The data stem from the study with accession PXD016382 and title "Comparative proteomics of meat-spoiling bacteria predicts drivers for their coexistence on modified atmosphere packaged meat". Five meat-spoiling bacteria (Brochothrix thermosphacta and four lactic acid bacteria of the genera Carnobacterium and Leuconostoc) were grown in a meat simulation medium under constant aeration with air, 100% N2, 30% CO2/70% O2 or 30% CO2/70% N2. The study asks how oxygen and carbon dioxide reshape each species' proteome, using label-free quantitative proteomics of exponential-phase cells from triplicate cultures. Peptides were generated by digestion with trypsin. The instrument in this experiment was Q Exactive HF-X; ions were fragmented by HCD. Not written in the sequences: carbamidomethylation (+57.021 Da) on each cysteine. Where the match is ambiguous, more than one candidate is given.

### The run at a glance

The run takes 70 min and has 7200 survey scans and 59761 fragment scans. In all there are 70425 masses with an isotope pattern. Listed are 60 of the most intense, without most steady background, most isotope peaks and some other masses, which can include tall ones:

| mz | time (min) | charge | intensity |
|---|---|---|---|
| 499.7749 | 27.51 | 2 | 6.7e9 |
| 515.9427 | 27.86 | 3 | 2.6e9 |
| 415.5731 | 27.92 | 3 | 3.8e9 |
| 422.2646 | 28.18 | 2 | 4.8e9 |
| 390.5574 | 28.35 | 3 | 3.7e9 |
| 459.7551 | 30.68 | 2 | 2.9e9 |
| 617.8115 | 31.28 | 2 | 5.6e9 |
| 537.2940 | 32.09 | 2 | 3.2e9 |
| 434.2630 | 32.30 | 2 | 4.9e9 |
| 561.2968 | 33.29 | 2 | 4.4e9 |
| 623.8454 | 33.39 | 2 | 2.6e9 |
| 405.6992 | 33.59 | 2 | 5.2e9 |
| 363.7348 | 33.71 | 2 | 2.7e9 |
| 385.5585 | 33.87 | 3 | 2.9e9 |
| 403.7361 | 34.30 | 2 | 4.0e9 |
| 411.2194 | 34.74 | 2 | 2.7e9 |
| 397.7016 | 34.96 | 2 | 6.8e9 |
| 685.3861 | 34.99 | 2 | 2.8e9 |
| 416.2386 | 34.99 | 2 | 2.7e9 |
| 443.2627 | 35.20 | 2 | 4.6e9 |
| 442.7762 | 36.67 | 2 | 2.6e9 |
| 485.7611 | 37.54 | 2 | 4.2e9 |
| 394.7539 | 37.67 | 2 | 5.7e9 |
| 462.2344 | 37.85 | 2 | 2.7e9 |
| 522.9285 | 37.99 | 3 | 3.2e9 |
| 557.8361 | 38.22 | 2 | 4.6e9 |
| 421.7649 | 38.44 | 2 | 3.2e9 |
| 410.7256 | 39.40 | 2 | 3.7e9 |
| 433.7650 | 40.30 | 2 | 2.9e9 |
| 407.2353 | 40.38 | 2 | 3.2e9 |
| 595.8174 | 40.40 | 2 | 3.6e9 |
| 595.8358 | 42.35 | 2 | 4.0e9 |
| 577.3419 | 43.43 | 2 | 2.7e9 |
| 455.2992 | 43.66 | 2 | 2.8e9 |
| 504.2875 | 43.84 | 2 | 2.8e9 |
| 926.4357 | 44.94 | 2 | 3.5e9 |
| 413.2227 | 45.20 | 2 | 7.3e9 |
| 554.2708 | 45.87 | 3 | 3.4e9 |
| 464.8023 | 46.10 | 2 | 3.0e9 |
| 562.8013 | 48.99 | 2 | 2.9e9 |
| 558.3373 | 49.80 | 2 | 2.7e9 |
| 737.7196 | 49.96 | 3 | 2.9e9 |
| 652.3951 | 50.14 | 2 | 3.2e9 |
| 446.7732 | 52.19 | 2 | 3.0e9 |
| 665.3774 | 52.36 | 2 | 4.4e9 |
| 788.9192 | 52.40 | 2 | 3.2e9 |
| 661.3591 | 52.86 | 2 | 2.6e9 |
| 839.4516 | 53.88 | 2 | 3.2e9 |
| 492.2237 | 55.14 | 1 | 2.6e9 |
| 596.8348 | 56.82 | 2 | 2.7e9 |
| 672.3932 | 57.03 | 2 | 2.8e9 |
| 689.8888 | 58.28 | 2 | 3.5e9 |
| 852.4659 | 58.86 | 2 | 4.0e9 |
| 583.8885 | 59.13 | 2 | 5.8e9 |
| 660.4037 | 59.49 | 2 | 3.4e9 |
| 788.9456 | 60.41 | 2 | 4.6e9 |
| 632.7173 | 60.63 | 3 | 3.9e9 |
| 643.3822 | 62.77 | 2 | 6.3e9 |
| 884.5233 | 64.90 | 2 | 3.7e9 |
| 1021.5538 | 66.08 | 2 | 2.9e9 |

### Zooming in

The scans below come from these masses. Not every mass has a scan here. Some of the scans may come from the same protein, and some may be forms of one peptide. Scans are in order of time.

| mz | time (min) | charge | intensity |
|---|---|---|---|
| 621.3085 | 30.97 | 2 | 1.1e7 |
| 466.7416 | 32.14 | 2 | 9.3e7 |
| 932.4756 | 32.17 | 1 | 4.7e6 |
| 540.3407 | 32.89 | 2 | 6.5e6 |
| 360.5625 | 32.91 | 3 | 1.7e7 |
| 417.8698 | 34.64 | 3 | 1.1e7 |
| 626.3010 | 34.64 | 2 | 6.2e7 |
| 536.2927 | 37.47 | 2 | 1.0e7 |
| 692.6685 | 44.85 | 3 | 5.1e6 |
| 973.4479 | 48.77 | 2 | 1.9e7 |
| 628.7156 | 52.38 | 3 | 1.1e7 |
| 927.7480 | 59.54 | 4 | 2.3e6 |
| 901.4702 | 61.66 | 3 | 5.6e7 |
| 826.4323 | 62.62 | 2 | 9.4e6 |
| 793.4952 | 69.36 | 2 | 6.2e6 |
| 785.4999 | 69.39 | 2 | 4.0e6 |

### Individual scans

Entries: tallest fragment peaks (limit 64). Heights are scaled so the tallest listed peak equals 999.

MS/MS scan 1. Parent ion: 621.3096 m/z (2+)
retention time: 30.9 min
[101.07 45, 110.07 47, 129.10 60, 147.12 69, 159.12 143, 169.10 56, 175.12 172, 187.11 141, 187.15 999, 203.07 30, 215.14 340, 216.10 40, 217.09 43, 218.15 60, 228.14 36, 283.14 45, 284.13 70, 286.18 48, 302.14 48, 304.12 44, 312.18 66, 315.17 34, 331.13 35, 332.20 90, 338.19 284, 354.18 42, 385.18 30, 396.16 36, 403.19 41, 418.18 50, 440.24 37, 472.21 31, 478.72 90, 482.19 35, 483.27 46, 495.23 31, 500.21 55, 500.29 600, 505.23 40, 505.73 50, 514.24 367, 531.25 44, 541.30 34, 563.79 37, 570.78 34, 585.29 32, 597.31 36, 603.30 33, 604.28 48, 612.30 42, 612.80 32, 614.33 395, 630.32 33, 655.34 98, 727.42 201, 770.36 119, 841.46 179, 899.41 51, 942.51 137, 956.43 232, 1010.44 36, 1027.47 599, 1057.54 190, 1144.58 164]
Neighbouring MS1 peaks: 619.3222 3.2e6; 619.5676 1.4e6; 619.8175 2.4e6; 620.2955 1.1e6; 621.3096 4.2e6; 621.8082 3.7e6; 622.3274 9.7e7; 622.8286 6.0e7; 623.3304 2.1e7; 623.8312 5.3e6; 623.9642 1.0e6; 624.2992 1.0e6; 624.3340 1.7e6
ID: TIAGEDNTQHR (secure)
Identified fragments: {"y(1)": 175.12, "y(2)": 312.18, "y(3)": 440.24, "y(5)": 655.34, "y(6)": 770.36, "y(7)": 899.41, "y(8)": 956.43, "y(8)++": 478.72, "y(9)": 1027.47, "y(9)++": 514.24, "y(10)++": 570.78, "b(2)": 215.14, "b(3)": 286.18, "y(9)-NH3": 1010.44, "y(9)-H2O++": 505.23, "y(9)-NH3++": 505.73, "a(2)": 187.15, "precursor-H2O++": 612.30, "precursor-NH3++": 612.80, "int(NT)": 216.10, "int(DNT)": 331.13, "imm. Q": 101.07, "imm. H": 110.07}

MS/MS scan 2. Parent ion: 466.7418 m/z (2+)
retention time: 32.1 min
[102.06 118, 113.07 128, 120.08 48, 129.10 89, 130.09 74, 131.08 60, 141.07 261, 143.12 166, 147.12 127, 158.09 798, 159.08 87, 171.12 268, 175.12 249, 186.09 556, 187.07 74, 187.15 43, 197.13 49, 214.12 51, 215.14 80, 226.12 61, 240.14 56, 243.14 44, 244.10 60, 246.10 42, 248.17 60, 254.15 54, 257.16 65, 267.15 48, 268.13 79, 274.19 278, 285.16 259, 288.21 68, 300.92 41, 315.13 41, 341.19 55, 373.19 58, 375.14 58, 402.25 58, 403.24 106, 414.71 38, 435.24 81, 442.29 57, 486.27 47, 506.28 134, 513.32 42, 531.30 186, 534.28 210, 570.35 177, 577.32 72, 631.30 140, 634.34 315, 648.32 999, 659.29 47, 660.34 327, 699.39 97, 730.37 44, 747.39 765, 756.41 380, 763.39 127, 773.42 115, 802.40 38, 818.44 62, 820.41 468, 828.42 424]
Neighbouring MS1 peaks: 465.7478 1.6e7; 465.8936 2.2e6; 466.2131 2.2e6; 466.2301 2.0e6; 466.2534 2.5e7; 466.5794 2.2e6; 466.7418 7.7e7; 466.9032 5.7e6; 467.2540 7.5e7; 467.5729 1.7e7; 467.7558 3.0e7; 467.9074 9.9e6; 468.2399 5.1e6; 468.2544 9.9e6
ID: NAVNMEVR (secure)
Identified fragments: {"y(1)": 175.12, "y(2)": 274.19, "y(3)": 403.24, "y(4)": 534.28, "y(5)": 648.32, "y(6)": 747.39, "y(7)": 818.44, "b(2)": 186.09, "b(3)": 285.16, "b(6)": 659.29, "y(5)-NH3": 631.30, "y(6)-NH3": 730.37, "b(3)-H2O": 267.15, "b(3)-NH3": 268.13, "a(2)": 158.09, "a(3)": 257.16, "int(AV-CO)": 143.12, "int(AV)": 171.12, "int(VN)": 214.12, "int(NM)": 246.10, "int(NME)": 375.14, "imm. E": 102.06}

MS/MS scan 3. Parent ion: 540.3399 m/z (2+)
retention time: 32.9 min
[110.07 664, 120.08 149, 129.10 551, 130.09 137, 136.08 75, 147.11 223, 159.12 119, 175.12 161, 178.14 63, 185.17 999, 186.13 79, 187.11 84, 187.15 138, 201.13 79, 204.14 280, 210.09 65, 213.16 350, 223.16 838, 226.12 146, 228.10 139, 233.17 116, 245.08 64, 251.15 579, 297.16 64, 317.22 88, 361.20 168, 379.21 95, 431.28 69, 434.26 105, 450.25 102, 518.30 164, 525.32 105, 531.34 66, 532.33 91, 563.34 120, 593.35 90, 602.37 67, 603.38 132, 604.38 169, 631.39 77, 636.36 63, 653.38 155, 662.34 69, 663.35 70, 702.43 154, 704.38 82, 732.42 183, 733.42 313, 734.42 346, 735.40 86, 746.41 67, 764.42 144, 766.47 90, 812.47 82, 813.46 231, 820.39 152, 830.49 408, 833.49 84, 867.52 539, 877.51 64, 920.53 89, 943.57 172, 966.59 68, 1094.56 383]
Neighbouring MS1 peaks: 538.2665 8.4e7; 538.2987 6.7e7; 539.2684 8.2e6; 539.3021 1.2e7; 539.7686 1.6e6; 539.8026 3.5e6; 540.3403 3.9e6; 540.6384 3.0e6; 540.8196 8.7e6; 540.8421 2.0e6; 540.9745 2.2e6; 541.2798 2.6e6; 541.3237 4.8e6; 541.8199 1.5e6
ID: IVTIQHLQK (secure)
Identified fragments: {"y(1)": 147.11, "y(4)": 525.32, "y(5)": 653.38, "y(6)": 766.47, "y(7)": 867.52, "y(7)++": 434.26, "y(8)": 966.59, "b(2)": 213.16, "y(1)-H2O": 129.10, "y(1)-NH3": 130.09, "y(5)-NH3": 636.36, "a(2)": 185.17, "precursor-H2O++": 531.34, "imm. H": 110.07}
Another precursor seems to contribute: HIQAISNLGK, charge 2, m/z 540.82; its peaks: y(2) 204.14, b(2) 251.15, y(3) 317.22, b(3) 379.21, b(4) 450.25, y(5) 518.30, b(5) 563.34, y(6) 631.39, y(7) 702.43, b(7) 764.42, y(8) 830.49, b(8) 877.51, y(9) 943.57

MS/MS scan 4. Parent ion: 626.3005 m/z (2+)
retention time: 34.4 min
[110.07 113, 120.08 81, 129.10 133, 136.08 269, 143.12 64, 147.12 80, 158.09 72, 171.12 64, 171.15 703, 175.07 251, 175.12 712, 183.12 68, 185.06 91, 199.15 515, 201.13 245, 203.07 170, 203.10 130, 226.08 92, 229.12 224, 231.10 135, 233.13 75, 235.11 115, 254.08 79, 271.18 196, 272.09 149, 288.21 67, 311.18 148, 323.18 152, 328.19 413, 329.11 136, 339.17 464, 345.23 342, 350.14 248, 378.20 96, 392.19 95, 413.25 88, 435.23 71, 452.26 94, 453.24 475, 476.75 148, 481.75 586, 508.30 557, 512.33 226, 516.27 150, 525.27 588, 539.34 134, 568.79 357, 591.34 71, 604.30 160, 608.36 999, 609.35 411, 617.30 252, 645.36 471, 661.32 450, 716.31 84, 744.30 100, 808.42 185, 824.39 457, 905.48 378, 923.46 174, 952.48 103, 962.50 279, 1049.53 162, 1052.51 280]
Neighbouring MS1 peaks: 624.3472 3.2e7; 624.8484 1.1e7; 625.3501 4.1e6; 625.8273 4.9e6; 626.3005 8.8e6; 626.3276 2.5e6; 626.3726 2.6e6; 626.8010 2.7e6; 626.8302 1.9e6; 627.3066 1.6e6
ID: DSSGPYHYGLR (secure)
Identified fragments: {"y(1)": 175.12, "y(2)": 288.21, "y(3)": 345.23, "y(4)": 508.30, "y(5)": 645.36, "y(5)++": 323.18, "y(6)": 808.42, "y(7)": 905.48, "y(7)++": 453.24, "y(8)": 962.50, "y(8)++": 481.75, "y(9)": 1049.53, "y(9)++": 525.27, "y(10)++": 568.79, "b(2)": 203.07, "b(7)": 744.30, "y(1)-NH3": 158.09, "y(2)-NH3": 271.18, "y(9)-H2O++": 516.27, "b(2)-H2O": 185.06, "b(3)-H2O": 272.09, "b(4)-H2O": 329.11, "a(2)": 175.07, "a(7)": 716.31, "precursor-H2O++": 617.30, "int(GL-CO)": 143.12, "int(GL)": 171.12, "imm. H": 110.07, "imm. Y": 136.08}
Another precursor seems to contribute: VVEVYGPESSGK, charge 2, m/z 625.83; its peaks: y(1) 147.12, b(2) 199.15, b(3) 328.19, y(4) 378.20, y(6) 604.30, y(7) 661.32, y(8) 824.39, y(9) 923.46, y(10) 1052.51

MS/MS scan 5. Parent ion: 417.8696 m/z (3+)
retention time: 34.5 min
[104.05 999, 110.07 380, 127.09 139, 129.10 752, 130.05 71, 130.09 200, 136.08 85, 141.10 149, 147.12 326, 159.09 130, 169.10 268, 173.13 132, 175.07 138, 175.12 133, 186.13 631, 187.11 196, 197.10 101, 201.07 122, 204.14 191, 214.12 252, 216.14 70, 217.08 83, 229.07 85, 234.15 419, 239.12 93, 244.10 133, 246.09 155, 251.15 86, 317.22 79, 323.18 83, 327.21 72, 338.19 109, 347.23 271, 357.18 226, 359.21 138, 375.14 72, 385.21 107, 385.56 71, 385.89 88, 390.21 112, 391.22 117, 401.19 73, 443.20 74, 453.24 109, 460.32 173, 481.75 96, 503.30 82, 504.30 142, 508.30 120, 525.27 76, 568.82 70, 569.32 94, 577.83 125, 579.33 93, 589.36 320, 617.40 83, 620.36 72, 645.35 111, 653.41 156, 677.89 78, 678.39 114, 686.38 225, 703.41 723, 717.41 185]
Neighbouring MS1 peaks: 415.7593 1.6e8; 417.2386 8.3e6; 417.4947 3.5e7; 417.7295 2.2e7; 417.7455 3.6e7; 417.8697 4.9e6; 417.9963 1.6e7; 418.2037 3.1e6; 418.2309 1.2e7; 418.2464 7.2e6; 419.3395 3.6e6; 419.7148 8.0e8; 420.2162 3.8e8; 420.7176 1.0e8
The same neutral mass as scan 4, at another charge and at about the same time. The peaks in common include that scan's y(1), y(4), y(5), y(5)++, y(7)++, y(8)++ and y(9)++.
ID: DSSGPYHYGLR (probable)
Identified fragments: {"y(1)": 175.12, "y(4)": 508.30, "y(5)": 645.35, "y(5)++": 323.18, "y(7)++": 453.24, "y(8)++": 481.75, "y(9)++": 525.27, "a(2)": 175.07, "imm. H": 110.07, "imm. Y": 136.08}
Another precursor seems to contribute: MNELLSK, charge 2, m/z 417.73; its peaks: y(1) 147.12, y(2) 234.15, b(2) 246.09, y(3) 347.23, b(3) 375.14, y(4) 460.32, y(5) 589.36, y(6) 703.41

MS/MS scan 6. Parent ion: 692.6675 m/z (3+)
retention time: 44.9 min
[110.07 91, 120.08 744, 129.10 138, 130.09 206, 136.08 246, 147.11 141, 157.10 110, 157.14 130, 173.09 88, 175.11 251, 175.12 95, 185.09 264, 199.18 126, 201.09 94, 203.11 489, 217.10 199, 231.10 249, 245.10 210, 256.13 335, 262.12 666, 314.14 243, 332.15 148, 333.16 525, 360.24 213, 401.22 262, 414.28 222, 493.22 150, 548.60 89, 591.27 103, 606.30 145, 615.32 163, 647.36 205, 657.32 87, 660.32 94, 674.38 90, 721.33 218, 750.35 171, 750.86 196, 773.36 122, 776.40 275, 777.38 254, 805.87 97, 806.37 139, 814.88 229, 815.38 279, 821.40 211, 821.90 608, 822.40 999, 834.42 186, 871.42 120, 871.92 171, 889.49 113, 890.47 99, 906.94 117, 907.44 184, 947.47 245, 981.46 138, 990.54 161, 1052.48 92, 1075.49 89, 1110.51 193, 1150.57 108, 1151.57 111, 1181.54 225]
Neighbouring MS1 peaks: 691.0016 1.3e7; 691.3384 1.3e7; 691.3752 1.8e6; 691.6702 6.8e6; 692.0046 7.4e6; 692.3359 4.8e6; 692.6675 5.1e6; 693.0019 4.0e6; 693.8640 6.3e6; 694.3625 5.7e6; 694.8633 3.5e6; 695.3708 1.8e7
ID: FNAIEGEYCTIETADGRK as its M+2 isotope (secure)
Identified fragments: {"y(1)": 147.11, "y(3)": 360.24, "y(6)": 647.36, "y(7)": 776.40, "y(8)": 889.49, "y(9)": 990.54, "y(10)": 1150.57, "y(11)++": 657.32, "y(13)++": 750.35, "y(14)++": 814.88, "y(15)++": 871.42, "y(16)++": 906.94, "b(2)": 262.12, "b(3)": 333.16, "y(1)-H2O": 129.10, "y(1)-NH3": 130.09, "y(14)-H2O++": 805.87, "b(2)-NH3": 245.10, "imm. F": 120.08, "imm. Y": 136.08, "y(13)++ iso1": 750.86, "y(14)-H2O++ iso1": 806.37, "y(14)++ iso1": 815.38, "y(15)++ iso1": 871.92, "y(16)++ iso1": 907.44, "y(10) iso1": 1151.57}

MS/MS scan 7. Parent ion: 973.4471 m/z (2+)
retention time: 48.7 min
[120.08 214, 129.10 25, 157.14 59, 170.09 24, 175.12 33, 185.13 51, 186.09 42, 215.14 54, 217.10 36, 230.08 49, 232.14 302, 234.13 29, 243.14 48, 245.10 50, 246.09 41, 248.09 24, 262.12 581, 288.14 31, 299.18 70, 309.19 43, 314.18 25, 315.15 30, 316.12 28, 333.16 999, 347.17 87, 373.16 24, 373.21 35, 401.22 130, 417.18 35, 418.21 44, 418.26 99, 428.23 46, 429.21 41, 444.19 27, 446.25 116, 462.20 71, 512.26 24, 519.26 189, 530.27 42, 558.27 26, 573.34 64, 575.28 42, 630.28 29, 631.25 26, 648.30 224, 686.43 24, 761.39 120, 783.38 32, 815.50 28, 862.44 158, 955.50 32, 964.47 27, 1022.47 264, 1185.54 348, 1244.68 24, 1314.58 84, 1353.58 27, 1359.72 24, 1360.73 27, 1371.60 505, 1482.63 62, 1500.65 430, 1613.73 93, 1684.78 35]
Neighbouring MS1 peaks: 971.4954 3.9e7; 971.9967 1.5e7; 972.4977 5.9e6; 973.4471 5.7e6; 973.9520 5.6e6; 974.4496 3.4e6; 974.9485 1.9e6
ID: FNAIEGEYCTIETADGR (secure)
Identified fragments: {"y(1)": 175.12, "y(2)": 232.14, "y(3)": 347.17, "y(4)": 418.21, "y(5)": 519.26, "y(6)": 648.30, "y(7)": 761.39, "y(8)": 862.44, "y(9)": 1022.47, "y(10)": 1185.54, "y(11)": 1314.58, "y(12)": 1371.60, "y(13)": 1500.65, "y(14)": 1613.73, "y(15)": 1684.78, "b(2)": 262.12, "b(3)": 333.16, "b(4)": 446.25, "y(13)-H2O": 1482.63, "b(2)-NH3": 245.10, "b(3)-H2O": 315.15, "b(5)-NH3": 558.27, "a(2)": 234.13, "int(AI-CO)": 157.14, "int(AI)": 185.13, "int(NA)": 186.09, "int(TI)": 215.14, "int(IE)": 243.14, "int(NAI)": 299.18, "int(AIE)": 314.18, "int(EGE)": 316.12, "imm. F": 120.08}

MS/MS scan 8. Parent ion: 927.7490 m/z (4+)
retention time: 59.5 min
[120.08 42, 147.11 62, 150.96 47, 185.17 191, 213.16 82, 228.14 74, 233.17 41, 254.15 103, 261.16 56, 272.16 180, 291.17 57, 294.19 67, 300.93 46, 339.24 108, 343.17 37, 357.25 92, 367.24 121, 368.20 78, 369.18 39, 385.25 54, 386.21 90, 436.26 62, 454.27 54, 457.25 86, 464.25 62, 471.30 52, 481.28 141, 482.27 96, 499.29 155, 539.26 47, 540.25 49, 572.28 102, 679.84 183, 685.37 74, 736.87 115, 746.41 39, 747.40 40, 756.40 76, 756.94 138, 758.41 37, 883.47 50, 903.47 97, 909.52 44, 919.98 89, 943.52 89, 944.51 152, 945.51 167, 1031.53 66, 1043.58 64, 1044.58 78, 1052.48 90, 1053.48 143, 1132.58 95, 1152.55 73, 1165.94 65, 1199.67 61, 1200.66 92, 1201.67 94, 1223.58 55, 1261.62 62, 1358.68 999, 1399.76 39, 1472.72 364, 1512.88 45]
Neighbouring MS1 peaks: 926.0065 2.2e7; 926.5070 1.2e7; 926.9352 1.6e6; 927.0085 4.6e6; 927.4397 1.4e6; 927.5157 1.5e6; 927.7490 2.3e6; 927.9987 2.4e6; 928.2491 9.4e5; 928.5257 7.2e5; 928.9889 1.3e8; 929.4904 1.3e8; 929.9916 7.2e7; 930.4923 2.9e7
ID: unidentified

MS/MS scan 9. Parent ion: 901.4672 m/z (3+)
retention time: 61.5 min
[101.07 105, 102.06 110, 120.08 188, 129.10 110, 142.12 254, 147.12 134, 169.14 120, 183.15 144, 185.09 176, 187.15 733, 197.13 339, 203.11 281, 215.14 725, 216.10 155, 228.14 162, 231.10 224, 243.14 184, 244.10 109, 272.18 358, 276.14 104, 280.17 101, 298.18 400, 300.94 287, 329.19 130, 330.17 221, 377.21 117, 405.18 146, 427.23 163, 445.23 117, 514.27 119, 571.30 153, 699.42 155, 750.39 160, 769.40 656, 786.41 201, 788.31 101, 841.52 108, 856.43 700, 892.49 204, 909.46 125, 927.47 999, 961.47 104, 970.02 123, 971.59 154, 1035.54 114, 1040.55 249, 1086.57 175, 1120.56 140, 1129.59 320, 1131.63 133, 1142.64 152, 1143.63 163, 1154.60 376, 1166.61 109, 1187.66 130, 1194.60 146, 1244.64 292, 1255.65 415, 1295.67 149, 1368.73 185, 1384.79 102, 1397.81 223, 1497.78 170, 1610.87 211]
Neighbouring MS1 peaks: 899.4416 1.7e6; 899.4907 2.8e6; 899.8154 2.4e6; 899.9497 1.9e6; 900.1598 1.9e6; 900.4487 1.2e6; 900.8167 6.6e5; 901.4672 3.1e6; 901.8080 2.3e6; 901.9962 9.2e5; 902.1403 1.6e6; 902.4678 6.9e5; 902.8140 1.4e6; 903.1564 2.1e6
ID: ITTESTMNTILELTNIASPTGHTEK (secure)
Identified fragments: {"y(1)": 147.12, "y(3)": 377.21, "y(4)": 514.27, "y(7)": 769.40, "y(8)": 856.43, "y(9)": 927.47, "y(10)": 1040.55, "y(11)": 1154.60, "y(12)": 1255.65, "y(13)": 1368.73, "y(14)": 1497.78, "y(15)": 1610.87, "y(18)++": 970.02, "y(19)++": 1035.54, "y(21)++": 1129.59, "y(23)++": 1244.64, "b(2)": 215.14, "b(4)": 445.23, "y(1)-H2O": 129.10, "y(9)-H2O": 909.46, "b(2)-H2O": 197.13, "b(3)-H2O": 298.18, "b(4)-H2O": 427.23, "a(2)": 187.15, "int(SP)": 185.09, "int(TT)": 203.11, "int(NT)": 216.10, "int(NI)": 228.14, "int(TE)": 231.10, "int(LE)": 243.14, "int(NTI)": 329.19, "imm. E": 102.06}

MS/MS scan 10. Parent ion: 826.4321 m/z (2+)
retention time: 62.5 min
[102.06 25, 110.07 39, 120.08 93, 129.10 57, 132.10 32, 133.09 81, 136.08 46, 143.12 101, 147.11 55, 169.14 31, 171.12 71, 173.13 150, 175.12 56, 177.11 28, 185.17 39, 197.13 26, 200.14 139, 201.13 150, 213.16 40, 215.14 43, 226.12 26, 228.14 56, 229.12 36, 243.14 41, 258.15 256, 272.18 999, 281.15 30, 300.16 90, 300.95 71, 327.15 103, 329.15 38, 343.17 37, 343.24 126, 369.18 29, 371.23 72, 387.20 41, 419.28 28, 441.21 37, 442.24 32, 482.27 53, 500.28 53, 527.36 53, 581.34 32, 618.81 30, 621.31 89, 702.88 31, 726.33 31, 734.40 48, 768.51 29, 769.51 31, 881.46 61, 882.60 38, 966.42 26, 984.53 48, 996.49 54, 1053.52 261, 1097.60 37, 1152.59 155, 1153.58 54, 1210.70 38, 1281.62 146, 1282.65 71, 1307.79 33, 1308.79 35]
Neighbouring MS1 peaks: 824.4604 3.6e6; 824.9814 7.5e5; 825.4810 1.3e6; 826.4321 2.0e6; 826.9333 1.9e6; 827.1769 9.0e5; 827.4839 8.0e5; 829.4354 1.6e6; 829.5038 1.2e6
ID: SLGIEVGDFISFDPR (secure)
Identified fragments: {"y(1)": 175.12, "y(2)": 272.18, "y(3)": 387.20, "y(5)": 621.31, "y(6)": 734.40, "y(7)": 881.46, "y(8)": 996.49, "y(9)": 1053.52, "y(10)": 1152.59, "y(11)": 1281.62, "b(2)": 201.13, "b(3)": 258.15, "b(4)": 371.23, "b(5)": 500.28, "b(5)-H2O": 482.27, "b(6)-H2O": 581.34, "a(2)": 173.13, "a(4)": 343.24, "int(LG-CO)": 143.12, "int(LG)": 171.12, "int(IE-CO)": 215.14, "int(EV)": 229.12, "int(IE)": 243.14, "int(GIE)": 300.16, "imm. E": 102.06, "imm. F": 120.08}

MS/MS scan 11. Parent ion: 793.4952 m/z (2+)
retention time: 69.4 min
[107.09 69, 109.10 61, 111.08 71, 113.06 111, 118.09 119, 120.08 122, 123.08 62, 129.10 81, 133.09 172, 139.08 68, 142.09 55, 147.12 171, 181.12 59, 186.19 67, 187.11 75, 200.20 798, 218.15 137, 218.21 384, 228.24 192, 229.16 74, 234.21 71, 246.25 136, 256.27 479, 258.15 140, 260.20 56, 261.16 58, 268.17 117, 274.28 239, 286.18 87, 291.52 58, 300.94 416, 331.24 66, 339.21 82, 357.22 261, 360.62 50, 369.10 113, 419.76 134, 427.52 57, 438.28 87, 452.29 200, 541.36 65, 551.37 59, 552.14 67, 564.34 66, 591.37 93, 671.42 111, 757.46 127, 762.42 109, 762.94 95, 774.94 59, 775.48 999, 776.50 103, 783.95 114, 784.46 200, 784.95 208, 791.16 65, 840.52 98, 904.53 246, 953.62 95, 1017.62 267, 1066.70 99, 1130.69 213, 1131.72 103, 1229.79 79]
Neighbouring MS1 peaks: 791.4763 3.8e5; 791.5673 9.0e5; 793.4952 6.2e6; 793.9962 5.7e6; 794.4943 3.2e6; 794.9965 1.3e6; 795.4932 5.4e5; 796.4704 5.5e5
ID: VSVAVLLEALM[Oxidation]LLAK (secure)
Identified fragments: {"y(1)": 147.12, "y(2)": 218.15, "y(3)": 331.24, "y(5)": 591.37, "y(7)": 775.48, "y(8)": 904.53, "y(9)": 1017.62, "y(10)": 1130.69, "y(11)": 1229.79, "b(2)": 187.11, "b(3)": 286.18, "b(4)": 357.22, "y(1)-H2O": 129.10, "y(9)-CH4SO": 953.62, "y(10)-CH4SO": 1066.70, "b(3)-H2O": 268.17, "b(4)-H2O": 339.21, "b(5)-H2O": 438.28, "int(SVA)": 258.15}

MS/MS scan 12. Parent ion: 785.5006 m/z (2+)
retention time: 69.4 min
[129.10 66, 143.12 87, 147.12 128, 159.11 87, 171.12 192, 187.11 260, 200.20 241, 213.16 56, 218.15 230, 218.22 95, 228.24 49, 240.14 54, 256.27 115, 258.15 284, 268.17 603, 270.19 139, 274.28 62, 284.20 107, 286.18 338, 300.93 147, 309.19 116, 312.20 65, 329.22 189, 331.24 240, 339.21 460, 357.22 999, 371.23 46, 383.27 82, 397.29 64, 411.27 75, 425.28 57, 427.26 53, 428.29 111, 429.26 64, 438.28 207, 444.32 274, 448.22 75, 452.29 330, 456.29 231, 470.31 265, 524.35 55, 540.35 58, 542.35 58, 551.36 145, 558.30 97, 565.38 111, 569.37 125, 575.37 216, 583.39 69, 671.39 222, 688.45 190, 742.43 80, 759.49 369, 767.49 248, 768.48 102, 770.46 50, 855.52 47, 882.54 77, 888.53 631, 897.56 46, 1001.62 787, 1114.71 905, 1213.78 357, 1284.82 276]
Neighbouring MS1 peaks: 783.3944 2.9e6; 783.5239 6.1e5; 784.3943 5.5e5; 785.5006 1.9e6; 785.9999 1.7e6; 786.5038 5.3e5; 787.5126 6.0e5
Against scan 11, this peptide measures about 15.99 Da lighter. Shared peaks include scan 11's b(2), b(3), b(4), y(1), y(2) and y(3). Moved by the same mass: that scan's y(5) to 575.37, y(7) to 759.49, y(8) to 888.53, y(9) to 1001.62, y(10) to 1114.71.
ID: VSVAVLLEALMLLAK (secure)
Identified fragments: {"y(1)": 147.12, "y(2)": 218.15, "y(3)": 331.24, "y(4)": 444.32, "y(5)": 575.37, "y(6)": 688.45, "y(7)": 759.49, "y(8)": 888.53, "y(9)": 1001.62, "y(10)": 1114.71, "y(11)": 1213.78, "y(12)": 1284.82, "b(2)": 187.11, "b(3)": 286.18, "b(4)": 357.22, "b(5)": 456.29, "b(6)": 569.37, "b(9)": 882.54, "y(1)-H2O": 129.10, "b(3)-H2O": 268.17, "b(4)-H2O": 339.21, "b(5)-H2O": 438.28, "b(6)-H2O": 551.36, "a(2)": 159.11, "a(4)": 329.22, "a(5)": 428.29, "int(VA-CO)": 143.12, "int(VA)": 171.12, "int(VL)": 213.16, "int(SVA-H2O)": 240.14, "int(SVA)": 258.15, "int(VAV)": 270.19, "int(AVL)": 284.20, "int(VAVL)": 383.27, "int(AVLL)": 397.29, "int(LLEA)": 427.26, "int(ALML)": 429.26}

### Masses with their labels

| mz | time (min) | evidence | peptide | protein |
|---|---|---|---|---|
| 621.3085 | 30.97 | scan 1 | TIAGEDNTQHR | Peptidase M42 (A0A1D2L5S7) |
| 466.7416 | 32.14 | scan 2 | NAVNMEVR | Peptidase M42 (A0A1D2L5S7) |
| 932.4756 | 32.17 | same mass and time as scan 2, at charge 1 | NAVNMEVR | Peptidase M42 (A0A1D2L5S7) |
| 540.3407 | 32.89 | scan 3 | IVTIQHLQK | yxdL |
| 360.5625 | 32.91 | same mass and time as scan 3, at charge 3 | IVTIQHLQK | yxdL |
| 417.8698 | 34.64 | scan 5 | DSSGPYHYGLR | Peptidase M42 (A0A1D2L5S7) |
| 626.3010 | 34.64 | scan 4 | DSSGPYHYGLR | Peptidase M42 (A0A1D2L5S7) |
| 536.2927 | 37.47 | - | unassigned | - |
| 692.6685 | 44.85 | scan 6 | FNAIEGEYCTIETADGRK as its M+2 isotope | Peptidase M42 (A0A1D2L5S7) |
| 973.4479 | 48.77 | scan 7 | FNAIEGEYCTIETADGR | Peptidase M42 (A0A1D2L5S7) |
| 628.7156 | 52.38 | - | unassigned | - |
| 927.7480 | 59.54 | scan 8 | unassigned | - |
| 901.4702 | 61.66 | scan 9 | ITTESTMNTILELTNIASPTGHTEK | Peptidase M42 (A0A1D2L5S7) |
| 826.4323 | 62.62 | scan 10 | SLGIEVGDFISFDPR | Peptidase M42 (A0A1D2L5S7) |
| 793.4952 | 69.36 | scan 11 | VSVAVLLEALM[Oxidation]LLAK | Peptidase M42 (A0A1D2L5S7) |
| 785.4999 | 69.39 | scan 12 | VSVAVLLEALMLLAK | Peptidase M42 (A0A1D2L5S7) |

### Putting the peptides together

- Scans 1, 2, 4, 5, 6, 7, 9, 10, 11 and 12: 8 peptides of Peptidase M42 (CNY62_03015, A0A1D2L5S7). These scans cover residues 3-27, 54-64, 96-113, 137-144, 157-171, 188-202 and 261-271 of its 348 residues.